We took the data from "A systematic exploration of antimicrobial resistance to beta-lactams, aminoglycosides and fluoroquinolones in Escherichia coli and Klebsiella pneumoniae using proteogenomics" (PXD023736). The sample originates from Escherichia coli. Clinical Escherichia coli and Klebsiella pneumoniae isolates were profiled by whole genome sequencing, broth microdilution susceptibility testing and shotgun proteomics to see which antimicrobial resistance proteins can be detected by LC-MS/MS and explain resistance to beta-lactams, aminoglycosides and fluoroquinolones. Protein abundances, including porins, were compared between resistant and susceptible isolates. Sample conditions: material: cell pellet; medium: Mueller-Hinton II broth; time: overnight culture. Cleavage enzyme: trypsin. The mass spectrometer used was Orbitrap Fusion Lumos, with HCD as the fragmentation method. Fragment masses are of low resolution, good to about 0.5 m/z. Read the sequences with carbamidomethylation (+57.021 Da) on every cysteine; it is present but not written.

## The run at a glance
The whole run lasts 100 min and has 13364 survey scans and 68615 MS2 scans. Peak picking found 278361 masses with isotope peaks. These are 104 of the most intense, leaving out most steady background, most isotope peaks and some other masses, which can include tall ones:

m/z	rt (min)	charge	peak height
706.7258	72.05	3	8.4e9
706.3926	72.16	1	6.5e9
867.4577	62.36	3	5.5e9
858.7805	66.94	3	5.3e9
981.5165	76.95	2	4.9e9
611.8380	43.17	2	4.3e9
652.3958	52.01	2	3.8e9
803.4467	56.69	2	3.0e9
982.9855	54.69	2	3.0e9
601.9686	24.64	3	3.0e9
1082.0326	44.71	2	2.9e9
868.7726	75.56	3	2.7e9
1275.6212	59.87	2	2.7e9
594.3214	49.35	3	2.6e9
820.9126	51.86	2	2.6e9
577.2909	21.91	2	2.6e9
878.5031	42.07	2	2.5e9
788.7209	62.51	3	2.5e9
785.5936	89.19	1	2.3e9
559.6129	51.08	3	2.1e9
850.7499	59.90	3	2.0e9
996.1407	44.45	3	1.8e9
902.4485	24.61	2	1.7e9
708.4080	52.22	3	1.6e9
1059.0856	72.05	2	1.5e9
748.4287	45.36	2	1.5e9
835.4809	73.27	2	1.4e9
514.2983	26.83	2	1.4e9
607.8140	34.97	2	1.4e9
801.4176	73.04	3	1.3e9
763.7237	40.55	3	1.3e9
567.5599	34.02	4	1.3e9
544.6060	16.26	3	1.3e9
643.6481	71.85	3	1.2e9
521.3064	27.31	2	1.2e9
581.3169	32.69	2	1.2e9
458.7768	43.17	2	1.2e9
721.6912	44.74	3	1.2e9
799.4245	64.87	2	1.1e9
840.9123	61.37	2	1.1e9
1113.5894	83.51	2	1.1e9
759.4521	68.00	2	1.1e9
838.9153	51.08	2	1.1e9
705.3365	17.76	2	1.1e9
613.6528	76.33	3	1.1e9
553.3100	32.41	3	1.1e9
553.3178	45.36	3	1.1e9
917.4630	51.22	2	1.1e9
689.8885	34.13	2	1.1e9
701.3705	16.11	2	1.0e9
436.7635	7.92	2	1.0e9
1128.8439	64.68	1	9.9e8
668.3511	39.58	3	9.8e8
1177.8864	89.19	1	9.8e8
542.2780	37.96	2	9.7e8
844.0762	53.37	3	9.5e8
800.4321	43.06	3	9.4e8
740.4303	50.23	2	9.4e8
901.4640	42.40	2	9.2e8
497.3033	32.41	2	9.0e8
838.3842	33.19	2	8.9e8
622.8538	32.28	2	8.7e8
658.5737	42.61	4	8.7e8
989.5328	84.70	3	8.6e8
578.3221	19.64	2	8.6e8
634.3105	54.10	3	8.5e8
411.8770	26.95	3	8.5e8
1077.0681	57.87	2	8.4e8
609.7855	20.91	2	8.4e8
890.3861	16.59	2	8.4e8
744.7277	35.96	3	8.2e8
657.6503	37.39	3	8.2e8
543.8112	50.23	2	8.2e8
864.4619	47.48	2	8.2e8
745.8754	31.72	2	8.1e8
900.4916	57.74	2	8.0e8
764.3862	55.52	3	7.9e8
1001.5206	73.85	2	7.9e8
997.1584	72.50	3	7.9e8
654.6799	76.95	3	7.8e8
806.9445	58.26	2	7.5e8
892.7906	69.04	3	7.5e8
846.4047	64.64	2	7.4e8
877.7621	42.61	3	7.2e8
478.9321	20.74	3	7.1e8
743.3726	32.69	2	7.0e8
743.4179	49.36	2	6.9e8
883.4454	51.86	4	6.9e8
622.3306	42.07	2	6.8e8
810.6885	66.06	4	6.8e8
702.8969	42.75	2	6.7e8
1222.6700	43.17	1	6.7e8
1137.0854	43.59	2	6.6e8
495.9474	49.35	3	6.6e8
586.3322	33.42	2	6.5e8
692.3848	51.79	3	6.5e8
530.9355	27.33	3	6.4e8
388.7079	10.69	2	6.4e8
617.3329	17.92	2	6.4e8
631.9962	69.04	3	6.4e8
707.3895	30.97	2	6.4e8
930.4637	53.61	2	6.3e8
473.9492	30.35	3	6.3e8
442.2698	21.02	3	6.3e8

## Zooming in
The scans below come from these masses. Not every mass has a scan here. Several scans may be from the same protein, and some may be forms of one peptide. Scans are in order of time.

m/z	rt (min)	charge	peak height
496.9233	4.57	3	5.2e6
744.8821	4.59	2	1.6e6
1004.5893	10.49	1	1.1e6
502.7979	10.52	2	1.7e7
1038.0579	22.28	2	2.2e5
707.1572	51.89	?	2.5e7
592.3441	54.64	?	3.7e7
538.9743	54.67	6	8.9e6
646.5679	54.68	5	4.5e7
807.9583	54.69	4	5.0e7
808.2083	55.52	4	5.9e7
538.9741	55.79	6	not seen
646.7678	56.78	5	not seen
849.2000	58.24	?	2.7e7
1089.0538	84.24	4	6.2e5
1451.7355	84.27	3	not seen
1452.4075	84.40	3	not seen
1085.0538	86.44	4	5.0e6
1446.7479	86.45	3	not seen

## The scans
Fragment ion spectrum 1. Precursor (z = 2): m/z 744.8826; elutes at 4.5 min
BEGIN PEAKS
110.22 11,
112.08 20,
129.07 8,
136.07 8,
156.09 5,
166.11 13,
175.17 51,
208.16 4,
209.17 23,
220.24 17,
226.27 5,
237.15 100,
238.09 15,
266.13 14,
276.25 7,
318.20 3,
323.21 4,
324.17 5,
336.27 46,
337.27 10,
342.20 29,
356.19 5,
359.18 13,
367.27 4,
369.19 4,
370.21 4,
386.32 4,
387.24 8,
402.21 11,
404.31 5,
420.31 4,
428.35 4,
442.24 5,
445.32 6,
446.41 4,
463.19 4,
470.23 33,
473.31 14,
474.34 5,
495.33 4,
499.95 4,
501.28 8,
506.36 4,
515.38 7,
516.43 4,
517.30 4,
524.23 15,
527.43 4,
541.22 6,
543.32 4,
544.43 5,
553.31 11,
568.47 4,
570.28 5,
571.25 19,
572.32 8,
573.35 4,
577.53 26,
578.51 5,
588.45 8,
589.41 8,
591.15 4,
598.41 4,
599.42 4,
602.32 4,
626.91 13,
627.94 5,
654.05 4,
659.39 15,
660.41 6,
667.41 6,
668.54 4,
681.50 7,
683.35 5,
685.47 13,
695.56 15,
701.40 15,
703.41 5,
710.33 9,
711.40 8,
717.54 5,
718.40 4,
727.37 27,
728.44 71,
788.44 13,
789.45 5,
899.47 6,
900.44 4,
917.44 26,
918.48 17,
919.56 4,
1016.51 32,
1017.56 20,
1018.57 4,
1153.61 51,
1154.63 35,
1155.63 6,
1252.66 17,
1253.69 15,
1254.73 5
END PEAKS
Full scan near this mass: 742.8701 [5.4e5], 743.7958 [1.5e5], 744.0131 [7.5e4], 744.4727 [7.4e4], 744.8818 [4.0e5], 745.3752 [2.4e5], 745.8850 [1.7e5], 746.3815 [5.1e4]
Rank 1: VHVHVEEGSPKDR
How sure: 95%
Other contenders: VHVHVEEGSKPDR 5%
From: Universal stress protein F (uspF, P0A4P7)
Identified fragments for the first candidate: {"imm H": 110.22, "y1": 175.17, "a2": 209.17, "b2": 237.15, "b3-H2O": 318.20, "b3": 336.27, "a4": 445.32, "b4": 473.31, "b4+i": 474.34, "y4": 515.38, "a5": 544.43, "b5": 572.32, "b5+i": 573.35, "y10^2": 577.53, "y5": 602.32, "y11^2": 626.91, "y6": 659.39, "y6+i": 660.41, "b6-H2O": 683.35, "y12^2": 695.56, "b6": 701.40, "y7": 788.44, "y7+i": 789.45, "y8-H2O": 899.47, "y8": 917.44, "y8+i": 918.48, "y9": 1016.51, "y9+i": 1017.56, "y10": 1153.61, "y10+i": 1154.63, "y11": 1252.66, "y11+i": 1253.69}

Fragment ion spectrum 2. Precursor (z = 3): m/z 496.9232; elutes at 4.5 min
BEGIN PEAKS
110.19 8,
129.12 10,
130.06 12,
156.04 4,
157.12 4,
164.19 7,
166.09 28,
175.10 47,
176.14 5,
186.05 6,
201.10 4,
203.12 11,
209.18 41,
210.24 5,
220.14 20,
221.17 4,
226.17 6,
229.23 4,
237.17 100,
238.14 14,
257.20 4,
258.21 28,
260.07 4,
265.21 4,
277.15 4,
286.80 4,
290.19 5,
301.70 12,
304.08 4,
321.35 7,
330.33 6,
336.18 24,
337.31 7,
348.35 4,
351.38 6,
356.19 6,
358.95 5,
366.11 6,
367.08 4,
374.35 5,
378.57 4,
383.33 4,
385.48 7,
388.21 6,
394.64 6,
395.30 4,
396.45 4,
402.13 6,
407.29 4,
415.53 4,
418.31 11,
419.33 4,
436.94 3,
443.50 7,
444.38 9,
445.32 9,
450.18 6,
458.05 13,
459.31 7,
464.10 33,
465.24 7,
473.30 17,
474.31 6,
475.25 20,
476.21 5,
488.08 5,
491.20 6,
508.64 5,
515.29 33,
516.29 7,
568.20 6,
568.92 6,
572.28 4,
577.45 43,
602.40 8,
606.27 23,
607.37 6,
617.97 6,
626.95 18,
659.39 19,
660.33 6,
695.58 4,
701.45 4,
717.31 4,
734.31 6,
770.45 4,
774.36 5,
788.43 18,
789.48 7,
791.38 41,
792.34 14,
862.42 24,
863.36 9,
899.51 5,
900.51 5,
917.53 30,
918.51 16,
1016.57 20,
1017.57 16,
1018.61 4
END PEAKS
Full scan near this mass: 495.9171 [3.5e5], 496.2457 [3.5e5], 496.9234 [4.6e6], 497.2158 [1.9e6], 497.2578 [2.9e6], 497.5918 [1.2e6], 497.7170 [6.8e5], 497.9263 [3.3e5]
Same neutral mass as scan 1, in a different charge state and at about the same time. Recurring here: that scan's y4, y5, y6, y7, y8, y9, y10^2 and y11^2.
Rank 1: VHVHVEEGSPKDR
How sure: 99%
Other contenders: none
From: Universal stress protein F (uspF, P0A4P7)
Identified fragments: {"imm H": 110.19, "y1": 175.10, "a2": 209.18, "b2": 237.17, "y4^2": 258.21, "y2": 290.19, "y5^2": 301.70, "y6^2": 330.33, "b3": 336.18, "y3": 418.31, "y3+i": 419.33, "b8^2": 444.38, "a4": 445.32, "y8^2": 459.31, "y12^3": 464.10, "b4": 473.30, "b4+i": 474.31, "y4": 515.29, "y4+i": 516.29, "b5": 572.28, "y10^2": 577.45, "y5": 602.40, "y11^2": 626.95, "y6": 659.39, "y6+i": 660.33, "b6": 701.45, "y7": 788.43, "y7+i": 789.48, "y8": 917.53, "y8+i": 918.51, "y9": 1016.57, "y9+i": 1017.57}

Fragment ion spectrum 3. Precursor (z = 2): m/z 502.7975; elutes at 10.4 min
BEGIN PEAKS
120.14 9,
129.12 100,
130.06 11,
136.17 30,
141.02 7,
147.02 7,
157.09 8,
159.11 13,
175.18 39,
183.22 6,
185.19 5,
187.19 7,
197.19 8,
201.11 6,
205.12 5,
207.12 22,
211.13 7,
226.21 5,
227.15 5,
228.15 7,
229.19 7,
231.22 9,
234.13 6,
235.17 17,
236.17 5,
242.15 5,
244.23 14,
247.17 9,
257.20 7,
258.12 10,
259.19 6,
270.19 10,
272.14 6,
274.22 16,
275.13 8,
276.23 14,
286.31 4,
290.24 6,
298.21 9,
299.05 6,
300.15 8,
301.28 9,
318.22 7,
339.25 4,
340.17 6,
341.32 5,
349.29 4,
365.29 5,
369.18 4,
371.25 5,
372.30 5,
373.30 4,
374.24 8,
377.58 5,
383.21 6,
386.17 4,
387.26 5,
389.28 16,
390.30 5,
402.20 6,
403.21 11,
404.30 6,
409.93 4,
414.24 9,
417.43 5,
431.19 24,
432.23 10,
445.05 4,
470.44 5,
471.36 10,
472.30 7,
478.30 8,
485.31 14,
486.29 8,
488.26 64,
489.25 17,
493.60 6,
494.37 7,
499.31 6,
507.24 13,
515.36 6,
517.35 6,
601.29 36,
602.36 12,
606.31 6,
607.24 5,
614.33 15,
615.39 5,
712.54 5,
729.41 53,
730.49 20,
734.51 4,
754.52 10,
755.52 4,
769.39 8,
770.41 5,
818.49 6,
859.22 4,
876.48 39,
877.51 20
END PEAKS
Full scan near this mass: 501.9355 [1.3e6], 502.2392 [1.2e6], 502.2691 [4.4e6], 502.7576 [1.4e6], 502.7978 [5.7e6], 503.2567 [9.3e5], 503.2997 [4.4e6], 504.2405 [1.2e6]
Rank 1: KFKLPTDR
How sure: 98%
Other contenders: none
From: Universal stress protein F (uspF, P0A4P7)
Identified fragments: {"imm F": 120.14, "y1-H2O": 157.09, "y1": 175.18, "b2-H2O": 258.12, "y2-H2O": 272.14, "b2": 276.23, "y2": 290.24, "y5^2": 301.28, "b3-H2O": 386.17, "b3-NH3": 387.26, "b3": 404.30, "y4": 488.26, "y4+i": 489.25, "b4-H2O": 499.31, "b4": 517.35, "y5": 601.29, "y5+i": 602.36, "b5": 614.33, "b5+i": 615.39, "y6": 729.41, "y6+i": 730.49, "y7": 876.48, "y7+i": 877.51}

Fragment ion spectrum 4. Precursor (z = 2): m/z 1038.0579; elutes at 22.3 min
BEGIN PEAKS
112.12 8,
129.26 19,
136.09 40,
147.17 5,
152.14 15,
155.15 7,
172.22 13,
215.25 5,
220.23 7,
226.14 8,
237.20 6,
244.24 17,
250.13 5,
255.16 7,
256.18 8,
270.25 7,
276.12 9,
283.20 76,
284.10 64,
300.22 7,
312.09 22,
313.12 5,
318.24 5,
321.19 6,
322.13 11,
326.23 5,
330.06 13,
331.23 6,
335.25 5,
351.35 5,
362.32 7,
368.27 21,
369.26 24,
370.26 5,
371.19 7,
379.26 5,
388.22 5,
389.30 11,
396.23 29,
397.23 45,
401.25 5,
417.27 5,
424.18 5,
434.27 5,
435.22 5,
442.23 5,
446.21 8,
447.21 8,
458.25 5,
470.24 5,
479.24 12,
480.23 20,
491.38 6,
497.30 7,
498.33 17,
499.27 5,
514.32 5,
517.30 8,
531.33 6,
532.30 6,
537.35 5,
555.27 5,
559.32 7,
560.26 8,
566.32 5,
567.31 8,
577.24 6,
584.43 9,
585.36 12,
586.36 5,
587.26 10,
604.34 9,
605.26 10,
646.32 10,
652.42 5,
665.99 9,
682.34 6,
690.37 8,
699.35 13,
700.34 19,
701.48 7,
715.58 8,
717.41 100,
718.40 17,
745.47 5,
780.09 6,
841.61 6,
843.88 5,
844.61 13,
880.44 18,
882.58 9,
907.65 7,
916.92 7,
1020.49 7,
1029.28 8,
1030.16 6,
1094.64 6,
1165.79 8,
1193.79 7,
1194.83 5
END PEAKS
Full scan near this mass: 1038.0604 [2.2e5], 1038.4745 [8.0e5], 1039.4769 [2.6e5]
Rank 1: FKLPTDRVHVHVEEGSPK
How sure: 90%
Other contenders: none
From: Universal stress protein F (uspF, P0A4P7)
Identified fragments: {"y1": 147.17, "y2-H2O": 226.14, "y2": 244.24, "b2": 276.12, "y4": 388.22, "b3": 389.30, "a4": 458.25, "y5": 517.30, "a5": 559.32, "b5": 587.26, "y6": 646.32, "b11^2": 665.99, "b12^2": 715.58, "y7": 745.47, "b7-NH3": 841.61, "y8": 882.58, "prec-H2O^2": 1029.28, "b9": 1094.64, "b10": 1193.79, "b10+i": 1194.83}

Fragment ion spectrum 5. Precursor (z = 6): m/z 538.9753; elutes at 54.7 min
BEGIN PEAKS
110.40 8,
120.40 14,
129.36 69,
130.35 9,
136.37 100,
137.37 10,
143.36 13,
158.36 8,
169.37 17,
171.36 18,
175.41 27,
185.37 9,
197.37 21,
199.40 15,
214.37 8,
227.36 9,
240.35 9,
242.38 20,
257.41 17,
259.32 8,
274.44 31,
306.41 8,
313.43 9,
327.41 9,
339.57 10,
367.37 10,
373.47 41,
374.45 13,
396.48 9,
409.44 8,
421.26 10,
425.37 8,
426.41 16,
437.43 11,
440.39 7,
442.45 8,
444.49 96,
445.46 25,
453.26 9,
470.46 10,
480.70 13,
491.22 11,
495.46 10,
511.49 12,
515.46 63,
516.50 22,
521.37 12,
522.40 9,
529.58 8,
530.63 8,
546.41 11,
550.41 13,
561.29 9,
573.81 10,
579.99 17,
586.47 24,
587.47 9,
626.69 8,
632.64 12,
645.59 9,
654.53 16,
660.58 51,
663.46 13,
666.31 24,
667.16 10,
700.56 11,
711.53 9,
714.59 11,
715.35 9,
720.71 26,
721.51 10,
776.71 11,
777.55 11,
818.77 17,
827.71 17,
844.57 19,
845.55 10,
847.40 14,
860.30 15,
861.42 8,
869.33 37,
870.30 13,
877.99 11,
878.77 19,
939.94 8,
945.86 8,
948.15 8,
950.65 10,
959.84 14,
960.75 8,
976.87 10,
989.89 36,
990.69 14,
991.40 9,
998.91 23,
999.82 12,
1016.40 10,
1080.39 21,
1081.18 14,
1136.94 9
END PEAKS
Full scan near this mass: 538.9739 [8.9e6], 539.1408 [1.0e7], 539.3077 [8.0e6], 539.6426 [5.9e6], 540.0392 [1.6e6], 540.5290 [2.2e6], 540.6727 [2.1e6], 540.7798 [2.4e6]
Rank 1: KIPAHMIIIASHRPDITTYLLGSNAAAVVR
How sure: 99%
Other contenders: none
From: Universal stress protein F (uspF, P0A4P7)
Identified fragments: {"imm H": 110.40, "imm Y": 136.37, "y1-NH3": 158.36, "y1": 175.41, "a2": 214.37, "b2": 242.38, "y2": 274.44, "y3": 373.47, "y3+i": 374.45, "b7^2": 396.48, "y4-H2O": 426.41, "y4": 444.49, "y4+i": 445.46, "y5": 515.46, "y5+i": 516.50, "b5-H2O": 529.58, "b5-NH3": 530.63, "y6": 586.47, "y6+i": 587.47, "b6-H2O": 660.58, "y7": 700.56, "y9": 844.57, "y9+i": 845.55, "b17^2": 948.15, "b18-H2O^2 or a9": 989.89, "b18^2": 998.91, "b19^2": 1080.39, "b20^2": 1136.94}

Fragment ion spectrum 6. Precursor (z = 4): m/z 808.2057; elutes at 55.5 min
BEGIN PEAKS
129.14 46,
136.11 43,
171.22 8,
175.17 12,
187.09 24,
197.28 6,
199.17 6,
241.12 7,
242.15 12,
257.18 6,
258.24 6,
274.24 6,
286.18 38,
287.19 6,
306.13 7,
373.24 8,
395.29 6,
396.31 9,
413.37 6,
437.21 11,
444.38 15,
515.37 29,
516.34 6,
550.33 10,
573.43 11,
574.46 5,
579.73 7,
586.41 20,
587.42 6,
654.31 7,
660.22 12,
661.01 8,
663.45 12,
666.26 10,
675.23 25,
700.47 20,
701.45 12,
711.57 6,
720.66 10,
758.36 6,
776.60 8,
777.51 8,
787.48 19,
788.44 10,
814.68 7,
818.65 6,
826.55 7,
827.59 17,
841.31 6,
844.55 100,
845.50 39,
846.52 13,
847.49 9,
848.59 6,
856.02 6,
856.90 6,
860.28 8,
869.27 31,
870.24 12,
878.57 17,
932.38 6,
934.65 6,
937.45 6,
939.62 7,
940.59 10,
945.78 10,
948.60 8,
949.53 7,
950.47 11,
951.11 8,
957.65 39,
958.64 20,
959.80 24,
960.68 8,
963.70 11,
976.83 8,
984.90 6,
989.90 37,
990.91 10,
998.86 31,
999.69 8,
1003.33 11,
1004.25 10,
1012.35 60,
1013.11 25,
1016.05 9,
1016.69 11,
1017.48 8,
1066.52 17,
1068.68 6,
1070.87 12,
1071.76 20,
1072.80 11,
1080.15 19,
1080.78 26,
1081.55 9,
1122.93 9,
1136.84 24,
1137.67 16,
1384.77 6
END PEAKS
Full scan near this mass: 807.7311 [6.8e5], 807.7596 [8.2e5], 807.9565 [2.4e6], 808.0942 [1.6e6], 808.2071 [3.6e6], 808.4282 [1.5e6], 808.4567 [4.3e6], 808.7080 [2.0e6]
Rank 1: KIPAHMIIIASHRPDITTYLLGSNAAAVVR selected as M+1
How sure: 60%
Other contenders: KIPAHMIIIASHR(cit)PDITTYLLGSNAAAVVR 10%
From: Universal stress protein F (uspF, P0A4P7), if the peptide is right
Identified fragments for the first candidate: {"imm Y": 136.11, "y1": 175.17, "b2": 242.15, "y2-NH3": 257.18, "y2": 274.24, "y3": 373.24, "b7^2": 396.31, "y4": 444.38, "y5": 515.37, "y5+i": 516.34, "y6": 586.41, "y6+i": 587.42, "b18^3": 666.26, "y7": 700.47, "y7+i": 701.45, "b19^3": 720.66, "y8": 787.48, "y8+i": 788.44, "y9-H2O": 826.55, "b15^2": 841.31, "y9": 844.55, "y9+i": 845.50, "y10-NH3 or y26^3": 940.59, "y10": 957.65, "y10+i": 958.64, "b18^2": 998.86, "b19^2": 1080.15, "b20^2": 1136.84}

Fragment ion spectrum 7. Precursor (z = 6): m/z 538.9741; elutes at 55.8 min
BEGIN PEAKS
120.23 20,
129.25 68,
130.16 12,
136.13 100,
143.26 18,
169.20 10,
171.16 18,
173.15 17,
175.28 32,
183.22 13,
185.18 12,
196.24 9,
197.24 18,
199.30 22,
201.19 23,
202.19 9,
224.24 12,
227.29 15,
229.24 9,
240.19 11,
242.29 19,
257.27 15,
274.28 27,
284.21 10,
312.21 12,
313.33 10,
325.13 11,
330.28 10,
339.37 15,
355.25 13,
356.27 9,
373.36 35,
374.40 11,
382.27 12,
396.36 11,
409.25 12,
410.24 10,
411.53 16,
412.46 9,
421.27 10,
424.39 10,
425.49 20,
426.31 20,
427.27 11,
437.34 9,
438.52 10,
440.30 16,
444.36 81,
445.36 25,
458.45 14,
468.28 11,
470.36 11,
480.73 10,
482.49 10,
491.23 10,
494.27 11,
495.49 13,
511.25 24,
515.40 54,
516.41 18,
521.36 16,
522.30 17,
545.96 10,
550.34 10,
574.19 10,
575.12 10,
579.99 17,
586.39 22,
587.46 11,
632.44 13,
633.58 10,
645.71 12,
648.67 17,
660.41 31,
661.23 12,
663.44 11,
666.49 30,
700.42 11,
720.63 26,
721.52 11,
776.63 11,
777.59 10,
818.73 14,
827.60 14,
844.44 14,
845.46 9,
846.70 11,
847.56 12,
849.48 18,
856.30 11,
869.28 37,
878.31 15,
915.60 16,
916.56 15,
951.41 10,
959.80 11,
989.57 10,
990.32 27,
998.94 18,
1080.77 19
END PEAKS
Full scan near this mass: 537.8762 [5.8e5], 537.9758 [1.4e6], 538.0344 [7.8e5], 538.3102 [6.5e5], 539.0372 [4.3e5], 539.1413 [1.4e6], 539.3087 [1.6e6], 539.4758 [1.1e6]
Same precursor as scan 5. Recurring here: that scan's b18^2, y1, y2, y3, y4, y5, y6 and y7.
Rank 1: KIPAHMIIIASHRPDITTYLLGSNAAAVVR
How sure: 99%
Other contenders: none
From: Universal stress protein F (uspF, P0A4P7)
Identified fragments: {"imm Y": 136.13, "y1": 175.28, "b2-H2O": 224.24, "b2": 242.29, "y2-NH3": 257.27, "y2": 274.28, "b3": 339.37, "y3": 373.36, "y3+i": 374.40, "b7^2": 396.36, "y4": 444.36, "y4+i": 445.36, "y5": 515.40, "y5+i": 516.41, "y6": 586.39, "b6-H2O": 660.41, "b6-H2O+i": 661.23, "b18^3": 666.49, "y7": 700.42, "b18^2": 998.94}

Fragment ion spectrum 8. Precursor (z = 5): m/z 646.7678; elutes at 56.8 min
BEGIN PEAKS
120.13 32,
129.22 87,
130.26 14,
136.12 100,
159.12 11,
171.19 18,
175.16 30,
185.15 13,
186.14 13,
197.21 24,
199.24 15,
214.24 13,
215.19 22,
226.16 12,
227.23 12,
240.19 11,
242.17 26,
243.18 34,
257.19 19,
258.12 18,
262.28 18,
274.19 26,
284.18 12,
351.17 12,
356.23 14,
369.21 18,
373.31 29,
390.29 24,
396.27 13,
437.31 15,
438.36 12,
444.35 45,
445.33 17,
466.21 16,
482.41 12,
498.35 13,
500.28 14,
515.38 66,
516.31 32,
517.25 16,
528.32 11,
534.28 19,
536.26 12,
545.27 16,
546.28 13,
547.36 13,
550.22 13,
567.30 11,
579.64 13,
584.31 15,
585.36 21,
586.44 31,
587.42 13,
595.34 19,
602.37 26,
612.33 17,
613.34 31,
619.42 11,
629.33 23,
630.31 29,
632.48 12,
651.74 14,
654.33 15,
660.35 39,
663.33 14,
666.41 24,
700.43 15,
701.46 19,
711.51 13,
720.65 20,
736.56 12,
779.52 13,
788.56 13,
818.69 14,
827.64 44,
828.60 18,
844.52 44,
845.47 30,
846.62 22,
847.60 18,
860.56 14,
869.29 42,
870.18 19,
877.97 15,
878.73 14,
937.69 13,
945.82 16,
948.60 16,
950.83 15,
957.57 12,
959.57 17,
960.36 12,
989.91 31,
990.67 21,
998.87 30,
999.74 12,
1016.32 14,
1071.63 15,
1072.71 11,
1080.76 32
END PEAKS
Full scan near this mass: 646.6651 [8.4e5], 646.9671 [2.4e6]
Rank 1: KIPAHMIIIASHRPDITTYLLGSNAAAVVR selected as M+1
How sure: 60%
Other contenders: KIPAHMIIIASHRPDITTYLLGSN(deam)AAAVVR 10%
From: Universal stress protein F (uspF, P0A4P7), if the peptide is right
Identified fragments for the first candidate: {"imm Y": 136.12, "y1": 175.16, "a2": 214.24, "b2": 242.17, "y2-NH3": 257.19, "y2": 274.19, "y3-NH3": 356.23, "y3": 373.31, "b7^2": 396.27, "y4": 444.35, "y4+i": 445.33, "y5-NH3": 498.35, "y5": 515.38, "y6": 586.44, "y6+i": 587.42, "y7": 700.43, "y9": 844.52, "y9+i": 845.47, "y10": 957.57, "b18^2": 998.87}

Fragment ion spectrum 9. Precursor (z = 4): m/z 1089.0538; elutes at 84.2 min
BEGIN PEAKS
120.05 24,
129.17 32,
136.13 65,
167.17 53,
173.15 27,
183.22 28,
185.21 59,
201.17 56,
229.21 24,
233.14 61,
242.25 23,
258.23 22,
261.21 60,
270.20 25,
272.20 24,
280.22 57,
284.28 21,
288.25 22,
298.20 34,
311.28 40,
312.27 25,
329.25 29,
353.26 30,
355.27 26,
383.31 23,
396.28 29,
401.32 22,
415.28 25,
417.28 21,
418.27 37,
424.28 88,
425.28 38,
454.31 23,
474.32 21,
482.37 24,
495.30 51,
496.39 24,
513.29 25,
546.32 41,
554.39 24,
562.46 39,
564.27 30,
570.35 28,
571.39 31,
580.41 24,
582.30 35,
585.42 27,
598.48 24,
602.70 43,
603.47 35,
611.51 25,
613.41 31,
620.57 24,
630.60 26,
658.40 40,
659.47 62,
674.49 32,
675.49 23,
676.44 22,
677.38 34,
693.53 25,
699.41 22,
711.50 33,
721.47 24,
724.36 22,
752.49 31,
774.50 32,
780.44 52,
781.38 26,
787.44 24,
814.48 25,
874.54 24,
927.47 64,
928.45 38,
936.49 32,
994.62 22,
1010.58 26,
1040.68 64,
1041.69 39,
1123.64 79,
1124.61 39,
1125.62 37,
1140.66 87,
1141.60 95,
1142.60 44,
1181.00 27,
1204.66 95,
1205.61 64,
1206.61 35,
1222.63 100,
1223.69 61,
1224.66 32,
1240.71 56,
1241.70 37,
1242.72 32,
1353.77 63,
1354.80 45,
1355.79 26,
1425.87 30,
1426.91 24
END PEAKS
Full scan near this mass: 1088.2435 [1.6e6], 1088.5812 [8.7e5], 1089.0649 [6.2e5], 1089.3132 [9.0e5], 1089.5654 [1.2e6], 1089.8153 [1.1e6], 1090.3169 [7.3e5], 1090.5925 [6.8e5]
Rank 1: IDDAEVHFLTVIPSLPYYASLGLAYSAELPAM(ox)DDLKAEAK
How sure: 90%
Other contenders: none
From: Universal stress protein F (uspF, P0A4P7)
Identified fragments: {"imm F": 120.05, "y1-H2O": 129.17, "imm Y": 136.13, "a2": 201.17, "b2": 229.21, "y3-H2O": 329.25, "y4-NH3": 401.32, "b4": 415.28, "y4": 418.27, "y5": 546.32, "y10^2": 554.39, "b10^2": 571.39, "y6": 659.47, "b12^2": 677.38, "y7": 774.50, "b7": 780.44, "b7+i": 781.38, "b16^2": 874.54, "b8": 927.47, "b8+i": 928.45, "b9": 1040.68, "b9+i": 1041.69, "b10-H2O": 1123.64, "b10-H2O+i": 1124.61, "y22^2": 1140.66, "b10": 1141.60, "b10+i": 1142.60, "y11": 1204.66, "y11+i": 1205.61, "b11": 1240.71, "b11+i": 1241.70, "b12": 1353.77, "b12+i": 1354.80}

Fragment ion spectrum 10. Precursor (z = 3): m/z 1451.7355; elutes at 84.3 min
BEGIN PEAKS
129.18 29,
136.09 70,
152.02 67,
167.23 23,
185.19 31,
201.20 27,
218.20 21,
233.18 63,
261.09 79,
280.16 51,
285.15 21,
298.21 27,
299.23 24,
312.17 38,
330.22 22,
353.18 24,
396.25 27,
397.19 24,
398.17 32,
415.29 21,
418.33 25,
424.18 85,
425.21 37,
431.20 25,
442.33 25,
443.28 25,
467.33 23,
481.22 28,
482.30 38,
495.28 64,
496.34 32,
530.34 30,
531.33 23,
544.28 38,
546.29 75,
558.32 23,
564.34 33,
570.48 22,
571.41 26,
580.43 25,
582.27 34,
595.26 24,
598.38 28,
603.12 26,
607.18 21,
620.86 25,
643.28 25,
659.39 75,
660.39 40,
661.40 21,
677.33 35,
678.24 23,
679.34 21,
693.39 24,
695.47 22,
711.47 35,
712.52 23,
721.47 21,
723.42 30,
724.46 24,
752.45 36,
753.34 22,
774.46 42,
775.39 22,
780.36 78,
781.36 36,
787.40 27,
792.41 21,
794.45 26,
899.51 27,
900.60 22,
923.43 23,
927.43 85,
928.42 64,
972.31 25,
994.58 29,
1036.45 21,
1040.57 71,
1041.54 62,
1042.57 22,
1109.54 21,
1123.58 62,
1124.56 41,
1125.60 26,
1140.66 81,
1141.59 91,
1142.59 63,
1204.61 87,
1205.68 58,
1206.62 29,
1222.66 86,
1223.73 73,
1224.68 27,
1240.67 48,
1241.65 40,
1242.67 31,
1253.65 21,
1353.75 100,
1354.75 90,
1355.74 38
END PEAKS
The same neutral mass as scan 9, in a different charge state and at about the same time. The peaks in common include scan 9's b12, b12^2, y4, y5, y6, y7, y11 and y22^2.
Rank 1: IDDAEVHFLTVIPSLPYYASLGLAYSAELPAM(ox)DDLKAEAK
How sure: 90%
Other contenders: none
From: Universal stress protein F (uspF, P0A4P7)
Identified fragments: {"imm Y": 136.09, "a2 or y2-NH3": 201.20, "y2": 218.20, "y3-NH3 or y6^2": 330.22, "b4": 415.29, "y4": 418.33, "b5": 544.28, "y5": 546.29, "b10^2": 571.41, "b11^2": 620.86, "b6": 643.28, "y6": 659.39, "y6+i": 660.39, "b12^2": 677.33, "y7": 774.46, "y7+i": 775.39, "b7": 780.36, "b7+i": 781.36, "b8": 927.43, "b8+i": 928.42, "y9": 1036.45, "b9": 1040.57, "b10-H2O": 1123.58, "b10-H2O+i": 1124.56, "y22^2": 1140.66, "b10": 1141.59, "b10+i": 1142.59, "y11": 1204.61, "y11+i": 1205.68, "b11": 1240.67, "b11+i": 1241.65, "b12": 1353.75, "b12+i": 1354.75}

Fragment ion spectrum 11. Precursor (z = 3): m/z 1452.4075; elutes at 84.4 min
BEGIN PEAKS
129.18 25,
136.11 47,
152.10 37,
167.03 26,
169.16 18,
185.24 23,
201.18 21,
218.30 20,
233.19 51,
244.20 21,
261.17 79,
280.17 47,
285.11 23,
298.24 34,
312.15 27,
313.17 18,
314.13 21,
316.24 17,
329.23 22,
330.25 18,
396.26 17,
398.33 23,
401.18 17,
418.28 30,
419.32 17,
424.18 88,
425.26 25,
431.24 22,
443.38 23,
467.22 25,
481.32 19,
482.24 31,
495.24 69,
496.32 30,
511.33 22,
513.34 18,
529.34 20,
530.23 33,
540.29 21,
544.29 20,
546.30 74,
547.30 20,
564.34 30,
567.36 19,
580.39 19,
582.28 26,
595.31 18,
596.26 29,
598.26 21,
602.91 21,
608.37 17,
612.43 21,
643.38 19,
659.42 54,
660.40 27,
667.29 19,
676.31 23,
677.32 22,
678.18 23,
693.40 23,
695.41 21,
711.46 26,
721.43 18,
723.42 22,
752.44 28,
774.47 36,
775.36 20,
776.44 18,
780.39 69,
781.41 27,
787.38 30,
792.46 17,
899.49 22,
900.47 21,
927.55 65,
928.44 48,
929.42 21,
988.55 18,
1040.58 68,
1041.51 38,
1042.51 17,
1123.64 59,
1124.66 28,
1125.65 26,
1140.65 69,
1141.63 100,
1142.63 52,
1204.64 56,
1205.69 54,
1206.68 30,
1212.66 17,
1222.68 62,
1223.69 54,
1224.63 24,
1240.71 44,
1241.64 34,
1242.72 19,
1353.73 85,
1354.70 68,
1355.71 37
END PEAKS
Rank 1: IDDAEVHFLTVIPSLPYYASLGLAYSAELPAM(ox)DDLKAEAK selected as M+2
How sure: 90%
Other contenders: none
From: Universal stress protein F (uspF, P0A4P7)
Identified fragments: {"y1-H2O": 129.18, "imm Y": 136.11, "a2 or y2-NH3": 201.18, "y2": 218.30, "a3": 316.24, "y3-H2O": 329.23, "y4": 418.28, "y5-NH3": 529.34, "b5": 544.29, "y5": 546.30, "y5+i": 547.30, "y11^2": 602.91, "b6": 643.38, "y6": 659.42, "y6+i": 660.40, "a7": 752.44, "y7": 774.47, "y7+i": 775.36, "b7": 780.39, "b7+i": 781.41, "a8": 899.49, "b8": 927.55, "b8+i": 928.44, "b9": 1040.58, "b9+i": 1041.51, "y22^2": 1140.65, "b10": 1141.63, "b10+i": 1142.63, "y11": 1204.64, "y11+i": 1205.69, "a11": 1212.66, "b11": 1240.71, "b11+i": 1241.64, "b12": 1353.73, "b12+i": 1354.70}

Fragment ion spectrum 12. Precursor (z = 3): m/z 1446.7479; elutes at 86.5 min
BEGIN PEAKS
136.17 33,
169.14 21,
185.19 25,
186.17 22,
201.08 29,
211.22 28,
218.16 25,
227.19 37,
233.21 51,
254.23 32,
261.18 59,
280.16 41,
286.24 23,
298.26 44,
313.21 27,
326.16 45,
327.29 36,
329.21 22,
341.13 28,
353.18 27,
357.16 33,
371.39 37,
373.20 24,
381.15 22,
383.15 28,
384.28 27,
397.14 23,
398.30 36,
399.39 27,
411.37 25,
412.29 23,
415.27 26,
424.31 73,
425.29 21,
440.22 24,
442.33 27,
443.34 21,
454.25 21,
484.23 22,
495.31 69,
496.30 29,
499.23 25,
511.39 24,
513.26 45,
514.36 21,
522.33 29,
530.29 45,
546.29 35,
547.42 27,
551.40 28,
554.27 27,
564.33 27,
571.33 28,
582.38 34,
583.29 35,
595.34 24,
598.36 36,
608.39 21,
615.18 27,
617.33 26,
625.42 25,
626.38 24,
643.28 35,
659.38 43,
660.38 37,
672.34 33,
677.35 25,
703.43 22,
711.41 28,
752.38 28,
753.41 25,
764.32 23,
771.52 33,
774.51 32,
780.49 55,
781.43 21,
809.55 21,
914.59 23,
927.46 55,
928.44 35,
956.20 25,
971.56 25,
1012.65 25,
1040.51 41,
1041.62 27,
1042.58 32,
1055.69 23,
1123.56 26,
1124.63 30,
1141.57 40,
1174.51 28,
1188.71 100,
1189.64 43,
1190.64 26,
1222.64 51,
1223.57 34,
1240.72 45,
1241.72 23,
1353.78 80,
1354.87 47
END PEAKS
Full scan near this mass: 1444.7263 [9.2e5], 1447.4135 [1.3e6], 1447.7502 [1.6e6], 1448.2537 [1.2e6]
Rank 1: IDDAEVHFLTVIPSLPYYASLGLAYSAELPAMDDLKAEAK selected as M+1
How sure: 90%
Other contenders: none
From: Universal stress protein F (uspF, P0A4P7)
Identified fragments: {"imm Y": 136.17, "a2 or y2-NH3": 201.08, "b2-H2O": 211.22, "y2": 218.16, "b3-H2O": 326.16, "y3-H2O": 329.21, "b4": 415.27, "y5": 546.29, "b10^2": 571.33, "b6-H2O": 625.42, "b6": 643.28, "y6": 659.38, "b12^2": 677.35, "a7": 752.38, "y7": 774.51, "b7": 780.49, "b7+i": 781.43, "b8": 927.46, "b8+i": 928.44, "b17^2": 956.20, "b9": 1040.51, "b9+i": 1041.62, "b10-H2O": 1123.56, "b10": 1141.57, "y11": 1188.71, "y11+i": 1189.64, "b11-H2O": 1222.64, "b11-H2O+i": 1223.57, "b11": 1240.72, "b11+i": 1241.72, "b12": 1353.78, "b12+i": 1354.87}

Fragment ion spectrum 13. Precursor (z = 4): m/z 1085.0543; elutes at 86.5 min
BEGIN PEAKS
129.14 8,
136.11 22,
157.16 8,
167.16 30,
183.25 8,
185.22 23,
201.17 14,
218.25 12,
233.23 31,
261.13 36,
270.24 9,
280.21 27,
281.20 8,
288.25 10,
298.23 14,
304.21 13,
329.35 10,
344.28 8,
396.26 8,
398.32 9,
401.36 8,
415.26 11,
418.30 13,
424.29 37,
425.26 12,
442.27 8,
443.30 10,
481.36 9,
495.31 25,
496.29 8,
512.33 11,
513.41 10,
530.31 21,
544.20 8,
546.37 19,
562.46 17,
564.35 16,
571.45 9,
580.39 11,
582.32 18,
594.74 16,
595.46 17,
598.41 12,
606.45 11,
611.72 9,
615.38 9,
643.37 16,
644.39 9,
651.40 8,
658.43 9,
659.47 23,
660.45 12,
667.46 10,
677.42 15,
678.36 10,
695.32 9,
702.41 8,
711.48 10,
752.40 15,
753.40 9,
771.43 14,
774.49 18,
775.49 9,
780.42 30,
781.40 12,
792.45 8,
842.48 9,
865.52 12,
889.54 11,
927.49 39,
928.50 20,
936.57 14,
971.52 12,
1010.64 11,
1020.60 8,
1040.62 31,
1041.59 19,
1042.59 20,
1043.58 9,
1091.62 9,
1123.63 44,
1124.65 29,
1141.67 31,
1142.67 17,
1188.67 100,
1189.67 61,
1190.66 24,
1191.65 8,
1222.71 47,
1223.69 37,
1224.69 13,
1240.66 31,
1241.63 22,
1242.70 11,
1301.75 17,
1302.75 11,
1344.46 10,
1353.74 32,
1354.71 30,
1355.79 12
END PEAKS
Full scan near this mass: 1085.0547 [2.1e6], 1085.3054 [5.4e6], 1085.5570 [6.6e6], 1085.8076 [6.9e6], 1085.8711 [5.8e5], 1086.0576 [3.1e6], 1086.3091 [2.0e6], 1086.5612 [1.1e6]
Compared with scan 10, this peptide measures about 16.00 Da lighter. Recurring here: scan 10's b11, b12, b12^2, y2, y4, y5, y6 and y7. Moved by the same mass: that scan's y9 to 1020.60, y11 to 1188.67.
Rank 1: IDDAEVHFLTVIPSLPYYASLGLAYSAELPAMDDLKAEAK
How sure: 99%
Other contenders: none
From: Universal stress protein F (uspF, P0A4P7)
Identified fragments: {"y1-H2O": 129.14, "imm Y": 136.11, "a2 or y2-NH3": 201.17, "y2": 218.25, "b3": 344.28, "b4": 415.26, "y4": 418.30, "b5": 544.20, "y5": 546.37, "b10^2": 571.45, "a6": 615.38, "b6": 643.37, "b6+i": 644.39, "y12^2": 651.40, "y6": 659.47, "y6+i": 660.45, "b12^2": 677.42, "a7": 752.40, "y7": 774.49, "y7+i": 775.49, "b7": 780.42, "b7+i": 781.40, "y8": 889.54, "b8": 927.49, "b8+i": 928.50, "y9": 1020.60, "b9": 1040.62, "b9+i": 1041.59, "y10": 1091.62, "b10-H2O or y22-H2O^2": 1123.63, "b10": 1141.67, "b10+i": 1142.67, "y11": 1188.67, "y11+i": 1189.67, "b11-H2O": 1222.71, "b11-H2O+i": 1223.69, "b11": 1240.66, "b11+i": 1241.63, "y12": 1301.75, "y12+i": 1302.75, "y25^2": 1344.46, "b12": 1353.74, "b12+i": 1354.71}

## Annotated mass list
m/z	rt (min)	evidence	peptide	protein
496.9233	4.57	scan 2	VHVHVEEGSPKDR	uspF
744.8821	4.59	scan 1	VHVHVEEGSPKDR	uspF
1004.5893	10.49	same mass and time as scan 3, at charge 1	KFKLPTDR	uspF
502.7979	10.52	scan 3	KFKLPTDR	uspF
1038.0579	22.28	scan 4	FKLPTDRVHVHVEEGSPK	uspF
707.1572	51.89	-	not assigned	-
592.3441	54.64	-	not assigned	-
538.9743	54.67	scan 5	KIPAHMIIIASHRPDITTYLLGSNAAAVVR	uspF
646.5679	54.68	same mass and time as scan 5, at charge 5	KIPAHMIIIASHRPDITTYLLGSNAAAVVR	uspF
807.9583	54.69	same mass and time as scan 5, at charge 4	KIPAHMIIIASHRPDITTYLLGSNAAAVVR	uspF
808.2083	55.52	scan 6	KIPAHMIIIASHRPDITTYLLGSNAAAVVR selected as M+1 (uncertain)	uspF, if the peptide is right
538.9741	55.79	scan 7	KIPAHMIIIASHRPDITTYLLGSNAAAVVR	uspF
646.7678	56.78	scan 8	KIPAHMIIIASHRPDITTYLLGSNAAAVVR selected as M+1 (uncertain)	uspF, if the peptide is right
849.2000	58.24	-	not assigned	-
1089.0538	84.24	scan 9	IDDAEVHFLTVIPSLPYYASLGLAYSAELPAM(ox)DDLKAEAK	uspF
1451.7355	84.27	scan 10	IDDAEVHFLTVIPSLPYYASLGLAYSAELPAM(ox)DDLKAEAK	uspF
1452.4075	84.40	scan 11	IDDAEVHFLTVIPSLPYYASLGLAYSAELPAM(ox)DDLKAEAK selected as M+2	uspF
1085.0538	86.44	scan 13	IDDAEVHFLTVIPSLPYYASLGLAYSAELPAMDDLKAEAK	uspF
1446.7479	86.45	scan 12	IDDAEVHFLTVIPSLPYYASLGLAYSAELPAMDDLKAEAK selected as M+1	uspF

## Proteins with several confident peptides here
- Scans 1, 2, 3, 4, 5, 7, 9, 10, 11, 12 and 13: 5 peptides of Universal stress protein F (uspF, P0A4P7). These scans cover residues 30-69, 78-98 and 105-134 of its 144 residues. Scans 6 and 8 may belong here too.